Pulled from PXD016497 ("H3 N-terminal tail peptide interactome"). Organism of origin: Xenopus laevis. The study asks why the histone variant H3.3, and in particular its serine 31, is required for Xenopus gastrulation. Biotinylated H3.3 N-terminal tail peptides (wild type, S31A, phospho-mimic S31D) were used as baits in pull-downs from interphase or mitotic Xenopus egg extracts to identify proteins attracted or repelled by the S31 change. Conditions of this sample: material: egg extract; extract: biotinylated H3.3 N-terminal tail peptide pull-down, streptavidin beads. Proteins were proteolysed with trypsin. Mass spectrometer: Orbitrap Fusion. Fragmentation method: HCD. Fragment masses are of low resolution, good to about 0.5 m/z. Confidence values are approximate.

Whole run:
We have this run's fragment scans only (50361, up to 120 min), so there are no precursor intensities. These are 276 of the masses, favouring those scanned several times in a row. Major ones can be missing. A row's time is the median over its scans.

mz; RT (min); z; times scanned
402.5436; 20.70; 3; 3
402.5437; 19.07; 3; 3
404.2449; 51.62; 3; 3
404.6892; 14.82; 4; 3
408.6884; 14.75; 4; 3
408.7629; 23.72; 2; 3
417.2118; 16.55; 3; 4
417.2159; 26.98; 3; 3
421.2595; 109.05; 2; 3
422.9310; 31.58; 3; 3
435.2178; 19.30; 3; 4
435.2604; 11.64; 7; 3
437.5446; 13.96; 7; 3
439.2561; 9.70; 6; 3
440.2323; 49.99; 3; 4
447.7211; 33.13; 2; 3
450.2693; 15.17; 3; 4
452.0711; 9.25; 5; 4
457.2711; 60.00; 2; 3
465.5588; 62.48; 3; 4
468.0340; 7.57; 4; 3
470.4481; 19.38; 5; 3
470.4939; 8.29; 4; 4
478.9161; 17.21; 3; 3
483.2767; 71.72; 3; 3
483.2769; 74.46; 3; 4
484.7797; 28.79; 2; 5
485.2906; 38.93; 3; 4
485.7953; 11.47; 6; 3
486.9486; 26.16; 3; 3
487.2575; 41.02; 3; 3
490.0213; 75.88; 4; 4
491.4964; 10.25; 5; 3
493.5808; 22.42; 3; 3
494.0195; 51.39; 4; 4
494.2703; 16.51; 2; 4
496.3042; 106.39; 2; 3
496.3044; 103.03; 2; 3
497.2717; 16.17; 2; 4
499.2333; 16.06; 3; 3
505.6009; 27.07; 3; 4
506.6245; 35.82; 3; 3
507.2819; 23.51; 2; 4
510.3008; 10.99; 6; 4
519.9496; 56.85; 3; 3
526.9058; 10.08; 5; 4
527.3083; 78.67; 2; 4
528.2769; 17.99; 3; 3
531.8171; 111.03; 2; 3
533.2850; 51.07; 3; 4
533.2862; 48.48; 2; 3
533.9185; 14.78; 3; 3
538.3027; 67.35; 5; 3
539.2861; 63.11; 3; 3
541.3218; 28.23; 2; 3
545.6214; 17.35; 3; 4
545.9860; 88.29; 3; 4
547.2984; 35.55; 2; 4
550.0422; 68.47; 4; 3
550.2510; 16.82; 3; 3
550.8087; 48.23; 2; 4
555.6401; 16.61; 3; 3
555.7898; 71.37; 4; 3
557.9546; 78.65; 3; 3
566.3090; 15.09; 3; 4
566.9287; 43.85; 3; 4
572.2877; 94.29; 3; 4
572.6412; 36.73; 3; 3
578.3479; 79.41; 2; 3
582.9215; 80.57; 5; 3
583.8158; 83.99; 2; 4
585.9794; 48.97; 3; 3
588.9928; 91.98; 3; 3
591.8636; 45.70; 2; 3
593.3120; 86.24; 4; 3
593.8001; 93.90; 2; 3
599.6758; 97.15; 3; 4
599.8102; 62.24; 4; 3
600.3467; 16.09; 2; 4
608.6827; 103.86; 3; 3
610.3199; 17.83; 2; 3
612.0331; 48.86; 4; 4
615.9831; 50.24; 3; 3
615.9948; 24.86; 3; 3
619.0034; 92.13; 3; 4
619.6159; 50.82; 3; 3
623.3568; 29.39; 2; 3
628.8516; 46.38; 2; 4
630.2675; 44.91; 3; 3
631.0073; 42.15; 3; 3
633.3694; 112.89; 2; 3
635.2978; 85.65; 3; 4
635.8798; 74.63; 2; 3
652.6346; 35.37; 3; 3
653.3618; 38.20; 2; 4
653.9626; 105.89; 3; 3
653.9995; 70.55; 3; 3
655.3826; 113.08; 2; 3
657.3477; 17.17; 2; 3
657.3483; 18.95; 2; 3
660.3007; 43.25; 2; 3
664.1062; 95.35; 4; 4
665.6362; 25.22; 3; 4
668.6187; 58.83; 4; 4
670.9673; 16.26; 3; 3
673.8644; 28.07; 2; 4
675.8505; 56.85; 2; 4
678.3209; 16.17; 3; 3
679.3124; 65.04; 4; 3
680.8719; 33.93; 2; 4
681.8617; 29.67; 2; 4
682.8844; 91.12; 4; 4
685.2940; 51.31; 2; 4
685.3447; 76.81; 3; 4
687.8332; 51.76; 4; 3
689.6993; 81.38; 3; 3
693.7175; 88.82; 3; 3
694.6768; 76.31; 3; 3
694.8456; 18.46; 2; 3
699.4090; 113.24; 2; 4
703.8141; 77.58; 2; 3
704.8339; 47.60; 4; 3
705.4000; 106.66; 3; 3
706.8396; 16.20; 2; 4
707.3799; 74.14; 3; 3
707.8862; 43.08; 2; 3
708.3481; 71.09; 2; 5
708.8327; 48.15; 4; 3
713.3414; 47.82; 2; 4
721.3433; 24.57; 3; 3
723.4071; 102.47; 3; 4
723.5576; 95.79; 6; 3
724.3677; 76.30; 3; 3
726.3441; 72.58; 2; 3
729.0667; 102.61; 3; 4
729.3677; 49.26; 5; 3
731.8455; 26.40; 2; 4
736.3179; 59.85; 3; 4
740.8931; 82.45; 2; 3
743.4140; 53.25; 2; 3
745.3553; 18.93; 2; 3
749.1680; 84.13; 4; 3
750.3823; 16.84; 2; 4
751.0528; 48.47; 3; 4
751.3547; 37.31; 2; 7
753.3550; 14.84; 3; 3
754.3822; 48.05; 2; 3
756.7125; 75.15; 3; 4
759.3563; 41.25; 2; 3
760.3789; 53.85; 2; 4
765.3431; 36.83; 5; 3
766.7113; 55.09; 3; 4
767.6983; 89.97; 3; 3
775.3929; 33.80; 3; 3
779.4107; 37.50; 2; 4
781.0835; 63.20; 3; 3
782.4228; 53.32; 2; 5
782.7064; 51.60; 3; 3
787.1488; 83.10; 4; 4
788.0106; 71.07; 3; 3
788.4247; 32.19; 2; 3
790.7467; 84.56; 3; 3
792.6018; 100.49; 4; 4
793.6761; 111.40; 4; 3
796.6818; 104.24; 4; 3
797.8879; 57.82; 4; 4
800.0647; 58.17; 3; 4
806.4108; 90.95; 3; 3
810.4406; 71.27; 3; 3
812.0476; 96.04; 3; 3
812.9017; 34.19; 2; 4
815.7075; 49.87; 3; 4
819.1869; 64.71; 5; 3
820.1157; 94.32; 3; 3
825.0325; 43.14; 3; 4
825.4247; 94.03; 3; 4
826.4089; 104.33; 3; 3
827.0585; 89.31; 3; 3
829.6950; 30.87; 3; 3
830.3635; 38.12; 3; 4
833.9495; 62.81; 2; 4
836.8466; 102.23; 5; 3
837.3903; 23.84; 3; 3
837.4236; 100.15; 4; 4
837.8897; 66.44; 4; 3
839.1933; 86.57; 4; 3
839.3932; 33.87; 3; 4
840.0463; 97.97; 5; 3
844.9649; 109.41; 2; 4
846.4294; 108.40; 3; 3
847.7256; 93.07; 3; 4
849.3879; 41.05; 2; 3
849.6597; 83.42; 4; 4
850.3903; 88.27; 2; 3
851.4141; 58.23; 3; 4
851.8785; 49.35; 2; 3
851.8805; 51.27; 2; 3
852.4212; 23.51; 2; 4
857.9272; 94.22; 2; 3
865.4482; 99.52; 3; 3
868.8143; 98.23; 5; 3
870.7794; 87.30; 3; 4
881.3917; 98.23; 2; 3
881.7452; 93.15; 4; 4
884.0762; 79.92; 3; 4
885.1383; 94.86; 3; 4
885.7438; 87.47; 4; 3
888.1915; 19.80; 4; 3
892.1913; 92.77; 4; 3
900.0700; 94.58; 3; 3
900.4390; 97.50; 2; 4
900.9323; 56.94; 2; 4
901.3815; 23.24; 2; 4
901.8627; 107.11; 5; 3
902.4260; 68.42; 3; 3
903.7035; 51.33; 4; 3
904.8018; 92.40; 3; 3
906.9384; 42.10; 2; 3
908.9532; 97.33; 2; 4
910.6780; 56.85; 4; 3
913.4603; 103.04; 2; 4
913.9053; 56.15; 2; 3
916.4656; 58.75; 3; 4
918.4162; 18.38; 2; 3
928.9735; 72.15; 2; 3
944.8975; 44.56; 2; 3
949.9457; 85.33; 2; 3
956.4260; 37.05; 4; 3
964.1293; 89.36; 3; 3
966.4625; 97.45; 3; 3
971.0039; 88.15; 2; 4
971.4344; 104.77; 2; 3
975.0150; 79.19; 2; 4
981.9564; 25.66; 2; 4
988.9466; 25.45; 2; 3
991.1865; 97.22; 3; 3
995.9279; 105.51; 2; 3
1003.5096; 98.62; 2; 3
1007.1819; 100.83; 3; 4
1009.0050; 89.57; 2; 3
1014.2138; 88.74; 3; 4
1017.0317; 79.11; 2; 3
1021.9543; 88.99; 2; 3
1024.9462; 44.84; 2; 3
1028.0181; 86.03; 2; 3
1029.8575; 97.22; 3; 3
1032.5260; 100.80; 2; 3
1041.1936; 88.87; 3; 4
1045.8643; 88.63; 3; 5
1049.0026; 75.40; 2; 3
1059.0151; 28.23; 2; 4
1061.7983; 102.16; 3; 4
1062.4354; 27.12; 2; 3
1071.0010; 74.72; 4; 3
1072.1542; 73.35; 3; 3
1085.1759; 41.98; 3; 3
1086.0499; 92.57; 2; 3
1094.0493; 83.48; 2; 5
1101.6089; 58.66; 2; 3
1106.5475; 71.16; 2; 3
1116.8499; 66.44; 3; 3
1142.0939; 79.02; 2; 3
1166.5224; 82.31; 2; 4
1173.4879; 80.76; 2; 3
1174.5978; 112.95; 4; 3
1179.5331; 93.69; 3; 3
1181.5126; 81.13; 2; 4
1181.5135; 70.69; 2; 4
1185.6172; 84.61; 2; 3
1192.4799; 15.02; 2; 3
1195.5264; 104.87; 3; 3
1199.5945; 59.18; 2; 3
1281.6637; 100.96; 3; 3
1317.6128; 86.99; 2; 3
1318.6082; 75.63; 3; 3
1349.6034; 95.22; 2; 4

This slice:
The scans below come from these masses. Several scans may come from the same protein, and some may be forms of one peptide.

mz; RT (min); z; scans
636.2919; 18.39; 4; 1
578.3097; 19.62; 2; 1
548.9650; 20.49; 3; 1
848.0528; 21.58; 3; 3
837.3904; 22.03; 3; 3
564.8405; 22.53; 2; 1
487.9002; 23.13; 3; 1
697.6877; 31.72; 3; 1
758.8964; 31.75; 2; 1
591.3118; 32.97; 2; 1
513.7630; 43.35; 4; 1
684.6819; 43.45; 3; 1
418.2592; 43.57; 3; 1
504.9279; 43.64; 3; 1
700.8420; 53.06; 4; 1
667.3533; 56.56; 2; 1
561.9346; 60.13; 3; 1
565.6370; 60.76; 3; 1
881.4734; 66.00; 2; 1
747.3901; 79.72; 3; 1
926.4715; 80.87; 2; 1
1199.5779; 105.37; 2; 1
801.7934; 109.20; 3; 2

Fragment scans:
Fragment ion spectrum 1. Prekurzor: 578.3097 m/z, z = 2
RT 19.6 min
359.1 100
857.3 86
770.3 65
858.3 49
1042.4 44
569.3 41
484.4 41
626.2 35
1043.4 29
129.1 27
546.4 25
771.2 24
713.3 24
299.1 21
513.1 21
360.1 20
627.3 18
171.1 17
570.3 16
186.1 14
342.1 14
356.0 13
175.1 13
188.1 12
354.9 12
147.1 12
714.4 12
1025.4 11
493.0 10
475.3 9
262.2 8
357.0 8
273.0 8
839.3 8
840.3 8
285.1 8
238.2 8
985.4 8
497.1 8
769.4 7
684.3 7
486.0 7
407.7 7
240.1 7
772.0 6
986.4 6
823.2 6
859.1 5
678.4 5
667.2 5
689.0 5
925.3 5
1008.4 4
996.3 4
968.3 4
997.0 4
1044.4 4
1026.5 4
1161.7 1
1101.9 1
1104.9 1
Peak labels: 175.1 -> y1 +R, 262.2 -> y2 +S, 359.1 -> y3 +P, 626.2 -> y6 +GPI, 713.3 -> y7 +S, 770.3 -> y8 +G, 857.3 -> y9 +S, 985.4 -> y10 +Q, 1042.4 -> y11 +G, 171.1 -> b2 +IG, 299.1 -> b3 +Q, 684.3 -> b8, 342.1 -> y3-NH3, 839.3 -> y9-H2O, 968.3 -> y10-NH3, 484.4 -> y10-H2O++, 1025.4 -> y11-NH3, 513.1 -> b6-NH3, 667.2 -> b8-NH3, 769.4 -> a9, 360.1 -> y3 M+1, 627.3 -> y6 M+1, 714.4 -> y7 M+1, 771.2 -> y8 M+1, 858.3 -> y9 M+1, 986.4 -> y10 M+1, 1026.5 -> y11-NH3 M+1, 1043.4 -> y11 M+1
ID: IGQSGSGPIPSR 0.99
From: Ataxin-2 isoform X1 (atxn2.S, A0A8J0UAB1)

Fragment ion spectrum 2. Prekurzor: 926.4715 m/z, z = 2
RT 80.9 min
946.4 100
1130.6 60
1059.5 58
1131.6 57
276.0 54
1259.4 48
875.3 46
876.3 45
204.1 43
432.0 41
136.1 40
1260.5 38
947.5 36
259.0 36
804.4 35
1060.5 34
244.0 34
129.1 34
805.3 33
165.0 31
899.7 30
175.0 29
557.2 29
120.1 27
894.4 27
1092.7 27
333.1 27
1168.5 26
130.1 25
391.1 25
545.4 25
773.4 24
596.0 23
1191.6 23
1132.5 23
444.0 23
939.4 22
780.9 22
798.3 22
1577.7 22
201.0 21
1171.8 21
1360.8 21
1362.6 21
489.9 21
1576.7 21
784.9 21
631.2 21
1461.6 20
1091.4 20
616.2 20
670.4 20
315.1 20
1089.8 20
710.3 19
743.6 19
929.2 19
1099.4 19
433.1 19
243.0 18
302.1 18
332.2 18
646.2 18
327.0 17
Peak labels: 204.1 -> y2 +GK, 333.1 -> y3 +E, 432.0 -> y4 +V, 545.4 -> y5 +L, 616.2 -> y6 +A, 804.4 -> y8 +ST, 875.3 -> y9 +A, 946.4 -> y10 +A, 1059.5 -> y11 +L, 1130.6 -> y12 +A, 1259.4 -> y13 +E, 1360.8 -> y14 +T, 1461.6 -> y15 +T, 1576.7 -> y16 +D, 276.0 -> b2 +FQ, 391.1 -> b3 +D, 129.1 -> y1-H2O, 315.1 -> y3-H2O, 259.0 -> b2-NH3, 947.5 -> y10 M+1, 1060.5 -> y11 M+1, 1260.5 -> y13 M+1, 1577.7 -> y16 M+1
ID: FQDTTEALAASTALVEGK 0.99
From: Nucleolar protein 58 (nop58.S, A0A8J0U0R3)

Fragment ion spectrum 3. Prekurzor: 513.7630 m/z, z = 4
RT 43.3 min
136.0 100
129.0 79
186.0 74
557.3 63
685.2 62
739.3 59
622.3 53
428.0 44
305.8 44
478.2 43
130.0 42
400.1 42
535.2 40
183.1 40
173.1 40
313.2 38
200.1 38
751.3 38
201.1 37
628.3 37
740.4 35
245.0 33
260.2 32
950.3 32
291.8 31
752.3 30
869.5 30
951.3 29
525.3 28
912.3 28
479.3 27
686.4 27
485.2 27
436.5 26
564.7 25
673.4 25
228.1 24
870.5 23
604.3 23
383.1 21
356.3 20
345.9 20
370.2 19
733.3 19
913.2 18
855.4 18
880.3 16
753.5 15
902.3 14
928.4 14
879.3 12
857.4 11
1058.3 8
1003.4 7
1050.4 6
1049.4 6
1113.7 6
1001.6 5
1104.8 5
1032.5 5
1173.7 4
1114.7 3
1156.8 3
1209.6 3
Peak labels: 478.2 -> y4, 535.2 -> y5 +G, 622.3 -> y6 +S, 751.3 -> y7 +E, 879.3 -> y8 +Q, 950.3 -> y9 +A, 1049.4 -> y10 +V, 525.3 -> y10++, 400.1 -> b3 +GWR, 305.8 -> b5++ +LP, 739.3 -> b6 +E, 370.2 -> b6++, 902.3 -> b7 +Y, 1003.4 -> b8 +T, 1173.7 -> b10 +VA, 129.0 -> y1-H2O, 604.3 -> y6-H2O, 733.3 -> y7-H2O, 1032.5 -> y10-NH3, 383.1 -> b3-NH3, 485.2 -> a4, 136.0 -> Imm-Y, 740.4 -> b6 M+1
ID: GWRLPEYTVAQESGPPHK 0.99
From: Interferon-inducible double-stranded RNA-dependent protein kinase activator A homolog A (prkra-a, Q7ZYA5) (or a close relative)

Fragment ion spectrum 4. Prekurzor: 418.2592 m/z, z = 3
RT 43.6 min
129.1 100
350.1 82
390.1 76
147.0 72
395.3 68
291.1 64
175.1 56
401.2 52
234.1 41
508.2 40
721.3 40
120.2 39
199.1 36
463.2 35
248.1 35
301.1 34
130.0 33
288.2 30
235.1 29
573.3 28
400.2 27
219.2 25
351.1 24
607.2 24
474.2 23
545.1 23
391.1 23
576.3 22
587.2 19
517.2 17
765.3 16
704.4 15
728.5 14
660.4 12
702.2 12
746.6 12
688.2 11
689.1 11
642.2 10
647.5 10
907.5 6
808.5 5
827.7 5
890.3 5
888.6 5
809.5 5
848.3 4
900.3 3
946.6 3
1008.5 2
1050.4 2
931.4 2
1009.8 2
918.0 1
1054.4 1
Peak labels: 147.0 -> y1 +K, 234.1 -> y2 +S, 291.1 -> y3 +G, 390.1 -> y4 +V, 350.1 -> b3 +LVH, 463.2 -> b4 +I, 576.3 -> b5 or y6, 351.1 -> b3 M+1, 391.1 -> y4 M+1
ID: LVHILTSVVGSK 0.99
From: Ataxin-2 isoform X1 (atxn2.S, A0A8J0UAB1)

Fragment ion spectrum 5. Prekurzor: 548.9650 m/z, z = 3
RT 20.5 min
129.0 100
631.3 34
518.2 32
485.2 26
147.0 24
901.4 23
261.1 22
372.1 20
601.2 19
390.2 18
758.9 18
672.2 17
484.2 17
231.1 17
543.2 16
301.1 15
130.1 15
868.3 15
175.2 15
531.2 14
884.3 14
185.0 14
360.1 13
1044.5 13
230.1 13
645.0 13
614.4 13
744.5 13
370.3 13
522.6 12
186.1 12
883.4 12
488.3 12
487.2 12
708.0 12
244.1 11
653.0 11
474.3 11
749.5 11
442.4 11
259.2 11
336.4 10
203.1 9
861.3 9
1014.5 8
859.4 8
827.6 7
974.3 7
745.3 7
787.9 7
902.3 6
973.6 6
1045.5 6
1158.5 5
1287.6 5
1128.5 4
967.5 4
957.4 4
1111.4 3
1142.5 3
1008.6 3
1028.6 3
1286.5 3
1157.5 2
Peak labels: 147.0 -> y1 +K, 261.1 -> y2 +N, 390.2 -> y3 +E, 518.2 -> y4 +K, 631.3 -> y5 +I, 744.5 -> y6 +I, 859.4 -> y7 +D, 973.6 -> y8 +N, 487.2 -> y8++, 1044.5 -> y9 +A, 522.6 -> y9++, 1157.5 -> y10 +I, 1286.5 -> y11 +E, 758.9 -> y13++ +TE, 230.1 -> b2 +KT, 488.3 -> b4 +EE, 601.2 -> b5 +I, 301.1 -> b5++, 672.2 -> b6 +A, 901.4 -> b8 +ND, 1014.5 -> b9 +I, 129.0 -> y1-H2O, 244.1 -> y2-NH3, 884.3 -> b8-NH3, 543.2 -> p-H2O+++, 745.3 -> y6 M+1, 902.3 -> b8 M+1, 1045.5 -> y9 M+1
ID: KTEEIANDIIKENK 0.99
From: Alanine--tRNA ligase (LOC100158432, B1WBD3)

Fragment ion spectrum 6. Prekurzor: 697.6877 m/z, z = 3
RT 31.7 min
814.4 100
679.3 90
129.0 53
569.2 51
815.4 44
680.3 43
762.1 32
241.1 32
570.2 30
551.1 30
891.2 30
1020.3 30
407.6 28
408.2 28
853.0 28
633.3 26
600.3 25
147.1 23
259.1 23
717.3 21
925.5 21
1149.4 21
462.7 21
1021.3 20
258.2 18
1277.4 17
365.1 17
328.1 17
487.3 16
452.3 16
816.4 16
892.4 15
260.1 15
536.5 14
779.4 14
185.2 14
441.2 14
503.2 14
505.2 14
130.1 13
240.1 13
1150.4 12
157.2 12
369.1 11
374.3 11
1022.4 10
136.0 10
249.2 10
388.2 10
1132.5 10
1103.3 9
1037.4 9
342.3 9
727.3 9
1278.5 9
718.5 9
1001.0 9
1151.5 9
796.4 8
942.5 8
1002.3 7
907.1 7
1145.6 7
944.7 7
Peak labels: 147.1 -> y1 +K, 374.3 -> y3 +KV, 487.3 -> y4 +I, 717.3 -> y6 +TE, 814.4 -> y7 +P, 942.5 -> y8 +Q, 536.5 -> y9++ +E, 779.4 -> y13++, 633.3 -> b5, 762.1 -> b6 +E, 891.2 -> b7 +E, 1020.3 -> b8 +E, 1149.4 -> b9 +E, 1277.4 -> b10 +Q, 129.0 -> y1-H2O, 796.4 -> y7-H2O, 462.7 -> y8-H2O++, 259.1 -> b2-NH3, 1002.3 -> b8-H2O, 679.3 -> b11-NH3++ or b11-H2O++, 718.5 -> y6 M+1, 815.4 -> y7 M+1, 892.4 -> b7 M+1, 1021.3 -> b8 M+1, 1150.4 -> b9 M+1, 1278.5 -> b10 M+1
ID: KFEEVEEEEQPTEIKVK 0.99
From: Nucleolar protein 58 (nop58.S, A0A8J0U0R3)

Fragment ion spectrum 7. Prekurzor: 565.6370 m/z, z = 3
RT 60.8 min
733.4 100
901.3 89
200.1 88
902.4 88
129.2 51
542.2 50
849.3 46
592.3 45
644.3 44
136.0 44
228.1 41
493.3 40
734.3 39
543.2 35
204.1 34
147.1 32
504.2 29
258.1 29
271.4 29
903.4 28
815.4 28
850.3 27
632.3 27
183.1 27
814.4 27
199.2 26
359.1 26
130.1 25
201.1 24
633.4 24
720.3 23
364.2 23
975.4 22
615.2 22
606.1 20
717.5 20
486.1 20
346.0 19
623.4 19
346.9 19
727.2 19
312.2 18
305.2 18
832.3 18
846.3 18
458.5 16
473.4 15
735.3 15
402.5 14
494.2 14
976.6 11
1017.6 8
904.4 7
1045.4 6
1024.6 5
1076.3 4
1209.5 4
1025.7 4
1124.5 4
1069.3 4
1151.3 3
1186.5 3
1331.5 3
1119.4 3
Peak labels: 147.1 -> y1 +K, 504.2 -> y4 +EVE, 632.3 -> y5 +Q, 733.4 -> y6 +T, 846.3 -> y7 +L, 975.4 -> y8 +E, 364.2 -> b3 +LLH, 183.1 -> b3++, 493.3 -> b4 +E, 592.3 -> b5 +V, 720.3 -> b6 +Q, 849.3 -> b7 +E, 129.2 -> y1-H2O, 258.1 -> y2-H2O, 199.2 -> a2, 494.2 -> b4 M+1, 734.3 -> y6 M+1, 850.3 -> b7 M+1, 976.6 -> y8 M+1
ID: LLHEVQELTQEVEK 0.99
From: Dynactin subunit 2-A (dctn2-a, Q66J30) (or a close relative)

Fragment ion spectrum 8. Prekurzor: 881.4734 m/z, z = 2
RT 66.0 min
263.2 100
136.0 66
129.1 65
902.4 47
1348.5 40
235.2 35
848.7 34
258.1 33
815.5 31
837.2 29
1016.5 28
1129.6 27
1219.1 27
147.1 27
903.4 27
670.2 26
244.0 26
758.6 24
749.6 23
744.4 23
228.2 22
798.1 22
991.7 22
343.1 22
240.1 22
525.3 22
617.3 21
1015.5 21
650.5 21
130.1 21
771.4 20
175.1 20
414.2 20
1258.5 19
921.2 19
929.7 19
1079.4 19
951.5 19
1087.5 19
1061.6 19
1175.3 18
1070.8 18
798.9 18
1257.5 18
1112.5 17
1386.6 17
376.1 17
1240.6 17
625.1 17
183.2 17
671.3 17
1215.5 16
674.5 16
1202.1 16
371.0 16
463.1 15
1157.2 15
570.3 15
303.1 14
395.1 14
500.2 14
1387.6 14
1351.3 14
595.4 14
Peak labels: 147.1 -> y1 +K, 744.4 -> y6, 815.5 -> y7 +A, 902.4 -> y8 +S, 1015.5 -> y9 +L, 1129.6 -> y10 +N, 263.2 -> b2 +VY, 129.1 -> y1-H2O, 1258.5 -> b11-NH3, 235.2 -> a2, 136.0 -> Imm-Y, 903.4 -> y8 M+1
ID: VYIEQNLSAQENILK 0.99
From: Tyrosine-protein phosphatase non-receptor type 23 (ptpn23.L, A0A1L8FUR5)

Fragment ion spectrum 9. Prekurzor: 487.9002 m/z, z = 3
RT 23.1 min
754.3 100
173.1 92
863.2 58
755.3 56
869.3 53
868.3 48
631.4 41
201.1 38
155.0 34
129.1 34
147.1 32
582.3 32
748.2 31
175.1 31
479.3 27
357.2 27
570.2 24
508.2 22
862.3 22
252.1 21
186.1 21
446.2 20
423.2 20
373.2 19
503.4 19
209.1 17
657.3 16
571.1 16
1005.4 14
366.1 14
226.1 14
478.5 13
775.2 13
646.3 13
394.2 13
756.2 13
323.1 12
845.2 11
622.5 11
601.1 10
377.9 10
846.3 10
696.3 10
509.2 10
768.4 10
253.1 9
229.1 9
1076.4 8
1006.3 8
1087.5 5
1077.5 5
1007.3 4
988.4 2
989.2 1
Peak labels: 175.1 -> y1 +R, 423.2 -> y3 +TF, 570.2 -> y4 +F, 657.3 -> y5 +S, 754.3 -> y6 +P, 377.9 -> y6++, 868.3 -> y7 +N, 1005.4 -> y8 +H, 503.4 -> y8++, 1076.4 -> y9 +A, 631.4 -> y11++ +GQ, 696.3 -> y12++ +E, 201.1 -> b2 +AE, 394.2 -> b8-H2O++, 173.1 -> a2, 755.3 -> y6 M+1, 1006.3 -> y8 M+1, 1077.5 -> y9 M+1
ID: AEGQAHNPSFTFR 0.99
From: Interferon-inducible double-stranded RNA-dependent protein kinase activator A homolog A (prkra-a, Q7ZYA5) (or a close relative)

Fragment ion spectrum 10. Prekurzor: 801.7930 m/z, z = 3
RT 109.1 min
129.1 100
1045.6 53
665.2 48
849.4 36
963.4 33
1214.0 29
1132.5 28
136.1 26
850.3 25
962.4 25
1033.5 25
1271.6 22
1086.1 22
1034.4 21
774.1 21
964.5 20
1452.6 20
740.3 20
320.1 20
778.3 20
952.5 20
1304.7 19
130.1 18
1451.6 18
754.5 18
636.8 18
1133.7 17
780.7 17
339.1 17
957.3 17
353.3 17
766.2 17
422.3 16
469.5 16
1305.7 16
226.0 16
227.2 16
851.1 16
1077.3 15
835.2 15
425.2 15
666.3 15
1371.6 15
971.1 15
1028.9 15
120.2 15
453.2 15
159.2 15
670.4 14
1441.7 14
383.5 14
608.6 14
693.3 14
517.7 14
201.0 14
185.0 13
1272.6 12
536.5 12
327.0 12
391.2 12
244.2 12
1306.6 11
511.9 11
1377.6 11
Peak labels: 665.2 -> y6, 778.3 -> y7 +I, 849.4 -> y8 +A, 425.2 -> y8++, 962.4 -> y9 +L, 1033.5 -> y10 +A, 1132.5 -> y11 +V, 1304.7 -> y13 +GD, 1451.6 -> y14 +F, 327.0 -> b6++, 383.5 -> b7++ +L, 952.5 -> b9 +SV, 1271.6 -> b12 +FGD, 636.8 -> b12++, 1441.7 -> b14 +VA, 129.1 -> y1-H2O, 517.7 -> y15+++ or y10++, 666.3 -> y6 M+1, 1133.7 -> y11 M+1, 1272.6 -> b12 M+1, 1305.7 -> y13 M+1, 1452.6 -> y14 M+1
ID: SVKPQILSVFGDVALAIGGEFKK 0.99
From: Importin subunit beta (kpnb1, P52297)

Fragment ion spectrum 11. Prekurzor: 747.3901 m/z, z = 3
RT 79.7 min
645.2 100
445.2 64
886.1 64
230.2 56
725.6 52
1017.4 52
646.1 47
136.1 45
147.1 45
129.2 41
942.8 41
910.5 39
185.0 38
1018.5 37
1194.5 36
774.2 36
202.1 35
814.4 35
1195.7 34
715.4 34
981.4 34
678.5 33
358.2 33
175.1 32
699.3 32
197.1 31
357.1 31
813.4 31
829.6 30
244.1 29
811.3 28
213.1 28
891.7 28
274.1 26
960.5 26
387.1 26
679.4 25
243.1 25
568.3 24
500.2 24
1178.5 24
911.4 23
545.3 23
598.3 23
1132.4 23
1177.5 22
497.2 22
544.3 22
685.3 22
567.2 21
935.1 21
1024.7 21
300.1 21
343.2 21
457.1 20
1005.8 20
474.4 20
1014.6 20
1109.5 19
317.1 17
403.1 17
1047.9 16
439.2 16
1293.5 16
Peak labels: 147.1 -> y1 +K, 357.1 -> y3 +PI, 598.3 -> y11++, 685.3 -> y13++ +SS, 230.2 -> b2 +ND, 774.2 -> b6, 1132.4 -> b10, 886.1 -> b16++, 942.8 -> b17++ +L, 1047.9 -> b19++ +PI, 129.2 -> y1-H2O, 243.1 -> y2-NH3, 213.1 -> b2-NH3, 202.1 -> a2, 567.2 -> y5 or b10++
ID: NDFRLQPSSSPDTLDPLPIK 0.98
From: Ataxin-2 isoform X1 (atxn2.S, A0A8J0UAB1)

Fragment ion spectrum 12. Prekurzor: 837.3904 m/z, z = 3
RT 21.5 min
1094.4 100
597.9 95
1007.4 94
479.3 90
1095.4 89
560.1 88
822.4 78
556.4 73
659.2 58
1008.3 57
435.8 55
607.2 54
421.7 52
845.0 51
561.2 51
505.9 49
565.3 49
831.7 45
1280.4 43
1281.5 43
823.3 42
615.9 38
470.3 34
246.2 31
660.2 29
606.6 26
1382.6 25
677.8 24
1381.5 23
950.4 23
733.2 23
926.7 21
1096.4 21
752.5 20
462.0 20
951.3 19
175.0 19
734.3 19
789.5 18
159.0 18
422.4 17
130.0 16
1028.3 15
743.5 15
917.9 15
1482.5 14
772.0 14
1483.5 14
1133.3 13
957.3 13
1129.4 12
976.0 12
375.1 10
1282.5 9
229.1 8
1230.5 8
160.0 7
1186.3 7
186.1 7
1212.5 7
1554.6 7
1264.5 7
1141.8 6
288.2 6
Peak labels: 175.0 -> y1 +R, 246.2 -> y2 +A, 375.1 -> y3 +E, 560.1 -> y6 +GGA, 659.2 -> y7 +V, 822.4 -> y8 +Y, 950.4 -> y9 +Q, 1007.4 -> y10 +G, 1094.4 -> y11 +S, 1280.4 -> y12 +W, 1381.5 -> y13 +T, 1482.5 -> y14 +T, 1141.8 -> y21++, 733.2 -> b6, 435.8 -> b7++ +H, 957.3 -> b8 +S, 479.3 -> b8++, 1028.3 -> b9 +A, 1129.4 -> b10 +T, 565.3 -> b10++, 1230.5 -> b11 +T, 615.9 -> b11++, 752.5 -> b13++ +WS, 845.0 -> b15++ +GQ, 926.7 -> b16++ +Y, 976.0 -> b17++ +V, 1212.5 -> b11-H2O, 743.5 -> b13-H2O++, 772.0 -> b14-H2O++, 917.9 -> b16-NH3++ or b16-H2O++, 831.7 -> p-H2O+++, 159.0 -> Imm-W, 660.2 -> y7 M+1, 823.3 -> y8 M+1, 1008.3 -> y10 M+1, 1281.5 -> y12 M+1, 1382.6 -> y13 M+1, 1483.5 -> y14 M+1
ID: NNYRNAHSATTWSGQYVGGAEAR 0.99
From: Streptavidin (P22629, Streptomyces avidinii), a common contaminant

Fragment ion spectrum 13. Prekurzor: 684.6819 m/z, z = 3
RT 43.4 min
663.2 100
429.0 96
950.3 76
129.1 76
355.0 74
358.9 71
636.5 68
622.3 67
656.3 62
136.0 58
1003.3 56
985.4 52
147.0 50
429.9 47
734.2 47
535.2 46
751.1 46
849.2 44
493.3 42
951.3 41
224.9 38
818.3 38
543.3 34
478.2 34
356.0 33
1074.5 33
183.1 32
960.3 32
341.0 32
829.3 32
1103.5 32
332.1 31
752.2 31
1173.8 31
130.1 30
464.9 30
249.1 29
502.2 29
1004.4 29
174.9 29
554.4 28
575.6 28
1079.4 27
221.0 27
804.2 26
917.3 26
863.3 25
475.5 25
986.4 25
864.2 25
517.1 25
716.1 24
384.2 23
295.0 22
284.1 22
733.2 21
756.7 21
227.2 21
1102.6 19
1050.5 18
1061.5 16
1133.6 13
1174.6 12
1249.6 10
Same neutral mass as scan 3, at another charge and at about the same time. Recurring here: scan 3's b8, y4, y5, y6, y7 and y9.
Peak labels: 147.0 -> y1 +K, 284.1 -> y2 +H, 478.2 -> y4 +PP, 535.2 -> y5 +G, 622.3 -> y6 +S, 751.1 -> y7 +E, 950.3 -> y9 +AQ, 575.6 -> y11++ +TV, 384.2 -> y11+++, 1003.3 -> b8, 502.2 -> b8++, 1102.6 -> b9 +V, 716.1 -> b12++ +AQE, 733.2 -> y7-H2O, 985.4 -> b8-H2O, 475.5 -> y9++ or y13-H2O+++, 136.0 -> Imm-Y, 951.3 -> y9 M+1, 1004.4 -> b8 M+1
ID: GWRLPEYTVAQESGPPHK 0.99
From: Interferon-inducible double-stranded RNA-dependent protein kinase activator A homolog A (prkra-a, Q7ZYA5) (or a close relative)

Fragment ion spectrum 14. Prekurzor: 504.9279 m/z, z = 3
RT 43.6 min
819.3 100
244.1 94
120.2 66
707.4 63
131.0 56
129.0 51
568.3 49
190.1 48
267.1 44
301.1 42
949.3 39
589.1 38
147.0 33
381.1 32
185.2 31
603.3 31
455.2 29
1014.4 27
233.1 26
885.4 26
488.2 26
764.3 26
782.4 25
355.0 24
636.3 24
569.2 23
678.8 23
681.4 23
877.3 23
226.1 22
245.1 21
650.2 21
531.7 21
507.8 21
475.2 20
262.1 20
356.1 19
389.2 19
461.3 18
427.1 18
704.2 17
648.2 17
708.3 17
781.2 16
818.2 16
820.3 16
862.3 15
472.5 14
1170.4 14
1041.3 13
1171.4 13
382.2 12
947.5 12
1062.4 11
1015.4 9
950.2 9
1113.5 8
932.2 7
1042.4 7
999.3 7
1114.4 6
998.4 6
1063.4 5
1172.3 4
Peak labels: 147.0 -> y1 +K, 244.1 -> y2 +P, 488.2 -> y4 +DE, 301.1 -> y5++ +I, 764.3 -> y6 +Y, 877.3 -> y7 +L, 1014.4 -> y8 +H, 507.8 -> y8++, 1113.5 -> y9 +V, 678.8 -> y11++ +DQ, 707.4 -> y12++ +G, 636.3 -> b6, 226.1 -> y2-H2O, 129.0 -> a2 or y1-H2O, 1015.4 -> y8 M+1, 1114.4 -> y9 M+1
ID: VGDQVHLYIDEPK 0.99
From: Alanine--tRNA ligase (LOC100158432, B1WBD3)

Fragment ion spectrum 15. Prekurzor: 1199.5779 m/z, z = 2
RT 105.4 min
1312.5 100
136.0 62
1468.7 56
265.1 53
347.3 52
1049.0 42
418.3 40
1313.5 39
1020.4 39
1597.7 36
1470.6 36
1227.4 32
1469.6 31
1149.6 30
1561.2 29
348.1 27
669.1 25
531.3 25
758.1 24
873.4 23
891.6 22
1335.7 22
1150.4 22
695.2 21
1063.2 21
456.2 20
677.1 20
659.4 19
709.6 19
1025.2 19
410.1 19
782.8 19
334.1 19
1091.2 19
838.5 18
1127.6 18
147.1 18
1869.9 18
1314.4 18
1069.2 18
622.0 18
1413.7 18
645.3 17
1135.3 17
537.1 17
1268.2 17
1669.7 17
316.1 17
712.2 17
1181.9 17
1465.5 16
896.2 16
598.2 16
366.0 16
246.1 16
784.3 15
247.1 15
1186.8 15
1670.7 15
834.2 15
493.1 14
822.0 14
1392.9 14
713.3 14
Peak labels: 147.1 -> y1 +K, 246.1 -> y2 +V, 347.3 -> y3 +T, 418.3 -> y4 +A, 531.3 -> y5 +L, 873.4 -> y8 +DNL, 1020.4 -> y9 +F, 1149.6 -> y10 +E, 1312.5 -> y11 +Y, 1468.7 -> y13 +GV, 1597.7 -> y14 +E, 1869.9 -> y17 +SNA, 265.1 -> b2 +YT, 410.1 -> b3-H2O, 598.2 -> b5-H2O, 712.2 -> b6-H2O, 784.3 -> b7-NH3, 1069.2 -> b10-NH3, 1150.4 -> y10 M+1, 1313.5 -> y11 M+1, 1469.6 -> y13 M+1
ID: YTYTSNAEGVYEFDNLLATVK 0.99
From: Alanine--tRNA ligase (LOC100158432, B1WBD3)

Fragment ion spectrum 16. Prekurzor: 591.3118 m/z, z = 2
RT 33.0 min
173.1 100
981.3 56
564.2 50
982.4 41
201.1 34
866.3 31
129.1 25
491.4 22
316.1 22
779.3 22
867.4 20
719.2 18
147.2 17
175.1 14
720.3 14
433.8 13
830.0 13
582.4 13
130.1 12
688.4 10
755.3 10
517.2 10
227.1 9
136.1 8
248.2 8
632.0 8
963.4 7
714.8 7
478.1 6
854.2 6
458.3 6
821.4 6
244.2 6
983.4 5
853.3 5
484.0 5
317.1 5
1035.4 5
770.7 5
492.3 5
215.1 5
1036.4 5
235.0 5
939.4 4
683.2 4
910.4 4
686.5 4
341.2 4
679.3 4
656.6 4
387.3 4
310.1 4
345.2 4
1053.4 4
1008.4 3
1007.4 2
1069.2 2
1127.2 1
Peak labels: 147.2 -> y1 +K, 248.2 -> y2 +T, 517.2 -> y4 +RI, 719.2 -> y6 +SD, 866.3 -> y7 +F, 433.8 -> y7++, 981.3 -> y8 +D, 491.4 -> y8++, 201.1 -> b2 +SL, 316.1 -> b3 +D, 821.4 -> b7, 1035.4 -> b9 +IT, 129.1 -> y1-H2O, 963.4 -> y8-H2O, 173.1 -> a2, 1007.4 -> a9, 582.4 -> p-H2O++, 867.4 -> y7 M+1, 982.4 -> y8 M+1
ID: SLDFSDRITK 0.99
From: Dynactin subunit 2-A (dctn2-a, Q66J30)

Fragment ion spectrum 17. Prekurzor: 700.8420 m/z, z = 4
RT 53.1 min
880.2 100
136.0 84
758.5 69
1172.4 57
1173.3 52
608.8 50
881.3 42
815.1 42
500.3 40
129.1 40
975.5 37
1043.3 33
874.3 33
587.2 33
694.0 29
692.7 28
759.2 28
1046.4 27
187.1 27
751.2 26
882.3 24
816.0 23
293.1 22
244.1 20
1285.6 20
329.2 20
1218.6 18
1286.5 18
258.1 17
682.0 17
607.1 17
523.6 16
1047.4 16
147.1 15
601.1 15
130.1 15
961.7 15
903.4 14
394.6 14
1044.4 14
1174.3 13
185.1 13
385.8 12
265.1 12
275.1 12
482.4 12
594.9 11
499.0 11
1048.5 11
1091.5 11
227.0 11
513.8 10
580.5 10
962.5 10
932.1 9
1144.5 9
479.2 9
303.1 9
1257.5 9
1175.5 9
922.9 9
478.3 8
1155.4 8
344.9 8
Peak labels: 147.1 -> y1 +K, 275.1 -> y2 +Q, 500.3 -> y4 +PQ, 601.1 -> y5 +T, 1046.4 -> y9, 608.8 -> y11++ +GI, 758.5 -> y14++ +LGE, 815.1 -> y15++ +I, 258.1 -> b2 +RT, 607.1 -> b5 +GYE, 751.2 -> b7 +SG, 880.2 -> b8 +E, 1043.3 -> b9 +Y, 1172.4 -> b10 +E, 1285.6 -> b11 +I, 692.7 -> y13-H2O++, 1155.4 -> b10-NH3, 1091.5 -> b20-H2O++, 129.1 -> a1, 1257.5 -> a11, 136.0 -> Imm-Y, 881.3 -> b8 M+1, 1044.4 -> b9 M+1, 1047.4 -> y9 M+1, 1173.3 -> b10 M+1, 1286.5 -> b11 M+1
ID: RTGYESGEYEILGEGIGMKETPQQK 0.99
From: Dynactin subunit 2-A (dctn2-a, Q66J30)

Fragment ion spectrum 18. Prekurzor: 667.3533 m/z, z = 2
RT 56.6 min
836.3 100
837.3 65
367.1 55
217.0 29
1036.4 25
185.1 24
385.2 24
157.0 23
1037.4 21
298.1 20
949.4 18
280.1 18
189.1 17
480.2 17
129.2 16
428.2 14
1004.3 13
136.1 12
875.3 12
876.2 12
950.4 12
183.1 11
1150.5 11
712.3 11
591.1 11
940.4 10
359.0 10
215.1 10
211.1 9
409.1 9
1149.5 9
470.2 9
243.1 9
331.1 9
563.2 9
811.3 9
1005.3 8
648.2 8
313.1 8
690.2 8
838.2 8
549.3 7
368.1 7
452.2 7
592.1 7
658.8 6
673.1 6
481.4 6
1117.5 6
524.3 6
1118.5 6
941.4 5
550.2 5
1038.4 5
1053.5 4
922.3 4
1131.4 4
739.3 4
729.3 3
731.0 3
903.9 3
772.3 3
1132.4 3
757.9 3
Peak labels: 409.1 -> y3 +YVK, 524.3 -> y4 +D, 739.3 -> y6 +NT, 836.3 -> y7 +P, 949.4 -> y8 +I, 1036.4 -> y9 +S, 1149.5 -> y10 +L, 185.1 -> b2 +SP, 298.1 -> b3 +L, 385.2 -> b4 +S, 280.1 -> b3-H2O, 367.1 -> b4-H2O, 480.2 -> b5-H2O, 157.0 -> a2, 470.2 -> a5, 136.1 -> Imm-Y, 837.3 -> y7 M+1, 950.4 -> y8 M+1, 1037.4 -> y9 M+1
ID: SPLSIPNTDYVK 0.99
From: Interferon-inducible double-stranded RNA-dependent protein kinase activator A homolog A (prkra-a, Q7ZYA5) (or a close relative)

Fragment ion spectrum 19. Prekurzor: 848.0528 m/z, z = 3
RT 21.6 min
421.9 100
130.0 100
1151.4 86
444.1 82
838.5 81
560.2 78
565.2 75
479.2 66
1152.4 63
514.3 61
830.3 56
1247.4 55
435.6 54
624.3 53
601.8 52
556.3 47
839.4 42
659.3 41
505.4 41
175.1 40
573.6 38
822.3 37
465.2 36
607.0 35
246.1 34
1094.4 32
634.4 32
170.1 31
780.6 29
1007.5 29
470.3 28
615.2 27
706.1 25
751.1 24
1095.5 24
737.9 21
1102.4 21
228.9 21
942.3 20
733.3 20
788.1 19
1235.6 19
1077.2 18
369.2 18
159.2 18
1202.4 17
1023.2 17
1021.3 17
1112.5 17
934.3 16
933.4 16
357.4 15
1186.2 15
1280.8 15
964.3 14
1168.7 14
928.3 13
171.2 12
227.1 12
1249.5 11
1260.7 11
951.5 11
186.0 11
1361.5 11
Against scan 12, this peptide measures about 31.99 Da heavier. Shared peaks include scan 12's b10++, y1, y2, y6, y7, y8, y10 and y11. Shifted by that mass, divided by the ion's charge: that scan's b16++ to 942.3.
Peak labels: 175.1 -> y1 +R, 246.1 -> y2 +A, 560.2 -> y6, 659.3 -> y7 +V, 822.3 -> y8 +Y, 1007.5 -> y10 +GQ, 1094.4 -> y11 +S, 228.9 -> b2 +NN, 733.3 -> b6, 435.6 -> b7++ +H, 479.2 -> b8++ +S, 565.2 -> b10++ +AT, 942.3 -> b16++, 1112.5 -> b10-NH3, 933.4 -> y9-NH3 or b16-H2O++, 1095.5 -> y11 M+1
ID: NNYRNAHSATTW[+31.9898]SGQYVGGAEAR 0.85
From: Streptavidin (P22629, Streptomyces avidinii), a common contaminant

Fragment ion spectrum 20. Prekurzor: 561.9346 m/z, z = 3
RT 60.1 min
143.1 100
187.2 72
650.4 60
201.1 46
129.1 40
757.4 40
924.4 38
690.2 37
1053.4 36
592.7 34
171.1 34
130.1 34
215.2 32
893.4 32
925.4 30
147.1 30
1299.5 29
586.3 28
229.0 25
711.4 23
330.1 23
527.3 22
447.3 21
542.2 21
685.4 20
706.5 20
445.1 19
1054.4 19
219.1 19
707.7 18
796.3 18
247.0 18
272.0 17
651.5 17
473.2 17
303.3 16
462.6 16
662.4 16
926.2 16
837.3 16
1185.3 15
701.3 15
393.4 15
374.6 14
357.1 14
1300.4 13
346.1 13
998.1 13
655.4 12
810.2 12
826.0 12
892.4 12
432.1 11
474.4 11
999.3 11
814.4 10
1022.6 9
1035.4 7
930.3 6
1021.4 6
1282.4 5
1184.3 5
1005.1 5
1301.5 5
Peak labels: 147.1 -> y1 +K, 303.3 -> y2 +R, 432.1 -> y3 +E, 690.2 -> y5 +EE, 837.3 -> y6 +F, 924.4 -> y7 +S, 462.6 -> y7++, 1053.4 -> y8 +E, 527.3 -> y8++, 1184.3 -> y9 +M, 592.7 -> y9++, 1299.5 -> y10 +D, 650.4 -> y10++, 757.4 -> y12++ +TL, 814.4 -> y13++ +L, 171.1 -> b2 +GL, 272.0 -> b3 +T, 129.1 -> y1-H2O, 1035.4 -> y8-H2O, 1282.4 -> y10-NH3, 143.1 -> a2, 1054.4 -> y8 M+1, 1300.4 -> y10 M+1
ID: GLTLDMESFEEERK 0.99
From: Alanine--tRNA ligase (LOC100158432, B1WBD3)

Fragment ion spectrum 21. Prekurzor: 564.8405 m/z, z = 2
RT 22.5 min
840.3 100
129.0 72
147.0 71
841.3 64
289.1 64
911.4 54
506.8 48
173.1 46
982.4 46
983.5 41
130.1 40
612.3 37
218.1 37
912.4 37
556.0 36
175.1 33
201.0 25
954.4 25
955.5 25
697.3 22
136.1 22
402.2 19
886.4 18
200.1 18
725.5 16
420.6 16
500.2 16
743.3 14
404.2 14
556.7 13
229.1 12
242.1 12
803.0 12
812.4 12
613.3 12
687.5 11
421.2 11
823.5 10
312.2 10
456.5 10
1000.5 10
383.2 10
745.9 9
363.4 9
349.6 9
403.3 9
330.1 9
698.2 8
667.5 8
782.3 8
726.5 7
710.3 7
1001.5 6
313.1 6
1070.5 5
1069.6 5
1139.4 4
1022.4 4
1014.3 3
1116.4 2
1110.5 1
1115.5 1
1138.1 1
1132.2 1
Peak labels: 147.0 -> y1 +K, 218.1 -> y2 +A, 289.1 -> y3 +A, 404.2 -> y4 +D, 383.2 -> b3 +RLL, 612.3 -> b5 +TQ, 725.5 -> b6 +L, 363.4 -> b6++, 840.3 -> b7 +D, 911.4 -> b8 +A, 982.4 -> b9 +A, 200.1 -> y2-H2O, 201.0 -> y2-NH3, 500.2 -> y5-NH3, 823.5 -> b7-NH3, 129.0 -> a1, 242.1 -> a2, 456.5 -> b8++ or a4, 954.4 -> y9-H2O or a9, 556.0 -> p-H2O++, 613.3 -> b5 M+1, 726.5 -> b6 M+1, 841.3 -> b7 M+1, 912.4 -> b8 M+1
ID: RLLTQLDAAK 0.99
From: Dynactin subunit 2-A (dctn2-a, Q66J30) (or a close relative)

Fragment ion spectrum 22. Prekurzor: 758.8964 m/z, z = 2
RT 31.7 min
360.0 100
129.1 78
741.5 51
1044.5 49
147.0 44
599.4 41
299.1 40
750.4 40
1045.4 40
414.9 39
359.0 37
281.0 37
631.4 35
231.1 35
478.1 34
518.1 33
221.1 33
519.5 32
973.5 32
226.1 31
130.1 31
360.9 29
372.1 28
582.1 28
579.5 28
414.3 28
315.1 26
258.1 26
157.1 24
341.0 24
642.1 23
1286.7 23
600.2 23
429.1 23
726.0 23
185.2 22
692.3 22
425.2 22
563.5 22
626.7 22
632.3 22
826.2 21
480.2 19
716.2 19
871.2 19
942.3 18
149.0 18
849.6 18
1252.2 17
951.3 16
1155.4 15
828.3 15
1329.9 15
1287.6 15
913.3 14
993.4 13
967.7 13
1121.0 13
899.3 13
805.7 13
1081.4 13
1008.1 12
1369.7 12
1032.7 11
Compared with scan 5, the neutral mass is about 128.09 Da lighter. Shared peaks include scan 5's y1, y4, y5, y8, y9 and y11. Moved by the same mass: that scan's b4 to 360.0 (b3 here).
Peak labels: 147.0 -> y1 +K, 518.1 -> y4 +KEN, 631.4 -> y5 +I, 973.5 -> y8 +NDI, 1044.5 -> y9 +A, 579.5 -> y10++ +I, 1286.7 -> y11 +E, 231.1 -> b2 +TE, 360.0 -> b3 +E, 129.1 -> y1-H2O, 372.1 -> y3-H2O, 360.9 -> b3 M+1, 1045.4 -> y9 M+1, 1287.6 -> y11 M+1
ID: TEEIANDIIKENK 0.99
From: Alanine--tRNA ligase (LOC100158432, B1WBD3)

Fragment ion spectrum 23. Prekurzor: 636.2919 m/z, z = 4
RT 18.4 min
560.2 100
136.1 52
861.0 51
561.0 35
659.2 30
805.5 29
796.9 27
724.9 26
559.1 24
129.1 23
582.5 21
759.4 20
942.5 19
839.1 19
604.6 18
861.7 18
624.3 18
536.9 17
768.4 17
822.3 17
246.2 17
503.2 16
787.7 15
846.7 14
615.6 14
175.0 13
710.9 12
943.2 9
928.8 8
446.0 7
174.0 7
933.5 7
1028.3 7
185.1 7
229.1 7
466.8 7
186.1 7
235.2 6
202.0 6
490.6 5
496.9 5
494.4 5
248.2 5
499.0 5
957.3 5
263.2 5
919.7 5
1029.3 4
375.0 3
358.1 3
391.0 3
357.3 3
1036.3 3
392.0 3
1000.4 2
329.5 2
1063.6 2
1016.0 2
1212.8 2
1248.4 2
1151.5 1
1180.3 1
Same neutral mass as scan 19, at another charge, but 3 min earlier. Shared peaks include that scan's b16++, y1, y2, y6, y7 and y8.
Peak labels: 175.0 -> y1 +R, 246.2 -> y2 +A, 503.2 -> y5 +GAE, 560.2 -> y6 +G, 659.2 -> y7 +V, 822.3 -> y8 +Y, 957.3 -> b8, 1028.3 -> b9 +A, 615.6 -> b11++ +TT, 724.9 -> b12++ +W[+31.9898], 768.4 -> b13++ +S, 796.9 -> b14++ +G, 861.0 -> b15++ +Q, 942.5 -> b16++ +Y, 358.1 -> y3-NH3, 759.4 -> b13-H2O++, 787.7 -> b14-H2O++, 1000.4 -> a9, 136.1 -> Imm-Y, 561.0 -> y6 M+1, 1029.3 -> b9 M+1
ID: NNYRNAHSATTW[+31.9898]SGQYVGGAEAR 0.90
From: Streptavidin (P22629, Streptomyces avidinii), a common contaminant

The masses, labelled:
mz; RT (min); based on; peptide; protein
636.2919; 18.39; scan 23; NNYRNAHSATTW[+31.9898]SGQYVGGAEAR; Streptavidin (P22629) of Streptomyces avidinii, a contaminant
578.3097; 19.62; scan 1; IGQSGSGPIPSR; atxn2.S
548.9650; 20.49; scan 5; KTEEIANDIIKENK; Alanine--tRNA ligase (B1WBD3)
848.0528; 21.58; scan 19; NNYRNAHSATTW[+31.9898]SGQYVGGAEAR; Streptavidin (P22629) of Streptomyces avidinii, a contaminant
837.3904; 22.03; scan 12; NNYRNAHSATTWSGQYVGGAEAR; Streptavidin (P22629) of Streptomyces avidinii, a contaminant
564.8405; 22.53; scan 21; RLLTQLDAAK; dctn2-a (or a close relative)
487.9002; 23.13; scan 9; AEGQAHNPSFTFR; prkra-a (or a close relative)
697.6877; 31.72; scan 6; KFEEVEEEEQPTEIKVK; nop58.S
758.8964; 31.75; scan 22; TEEIANDIIKENK; Alanine--tRNA ligase (B1WBD3)
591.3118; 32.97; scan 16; SLDFSDRITK; dctn2-a
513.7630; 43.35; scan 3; GWRLPEYTVAQESGPPHK; prkra-a (or a close relative)
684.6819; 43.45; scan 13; GWRLPEYTVAQESGPPHK; prkra-a (or a close relative)
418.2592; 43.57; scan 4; LVHILTSVVGSK; atxn2.S
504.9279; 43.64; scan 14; VGDQVHLYIDEPK; Alanine--tRNA ligase (B1WBD3)
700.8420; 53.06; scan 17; RTGYESGEYEILGEGIGMKETPQQK; dctn2-a
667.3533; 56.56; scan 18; SPLSIPNTDYVK; prkra-a (or a close relative)
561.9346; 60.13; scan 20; GLTLDMESFEEERK; Alanine--tRNA ligase (B1WBD3)
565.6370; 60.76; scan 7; LLHEVQELTQEVEK; dctn2-a (or a close relative)
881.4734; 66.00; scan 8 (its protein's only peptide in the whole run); VYIEQNLSAQENILK; ptpn23.L (rests on one peptide)
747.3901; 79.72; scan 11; NDFRLQPSSSPDTLDPLPIK; atxn2.S
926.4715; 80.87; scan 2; FQDTTEALAASTALVEGK; nop58.S
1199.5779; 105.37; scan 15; YTYTSNAEGVYEFDNLLATVK; Alanine--tRNA ligase (B1WBD3)
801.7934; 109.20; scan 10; SVKPQILSVFGDVALAIGGEFKK; kpnb1

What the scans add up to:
- Scans 1, 4 and 11: 3 peptides of Ataxin-2 isoform X1 (atxn2.S, A0A8J0UAB1). These scans cover residues 56-67, 312-323 and 593-612 of its 1085 residues.
- Scans 2 and 6: 2 peptides of Nucleolar protein 58 (nop58.S, A0A8J0U0R3). These scans cover residues 50-67 and 445-461 of its 533 residues.
- Scans 3, 9, 13 and 18: 3 peptides of Interferon-inducible double-stranded RNA-dependent protein kinase activator A homolog A (prkra-a, Q7ZYA5). These scans cover residues 54-66, 136-153 and 228-239 of its 309 residues. Each could also come from a close relative.
- Scans 5, 14, 15, 20 and 22: 5 peptides of Alanine--tRNA ligase (LOC100158432, B1WBD3). These scans cover residues 433-446, 487-507, 585-597 and 651-664 of its 968 residues.
- Scans 7, 16, 17 and 21: 4 peptides of Dynactin subunit 2-A (dctn2-a, Q66J30). These scans cover residues 66-75, 78-102, 106-119 and 176-185 of its 403 residues. 2 of the peptides could also come from a close relative.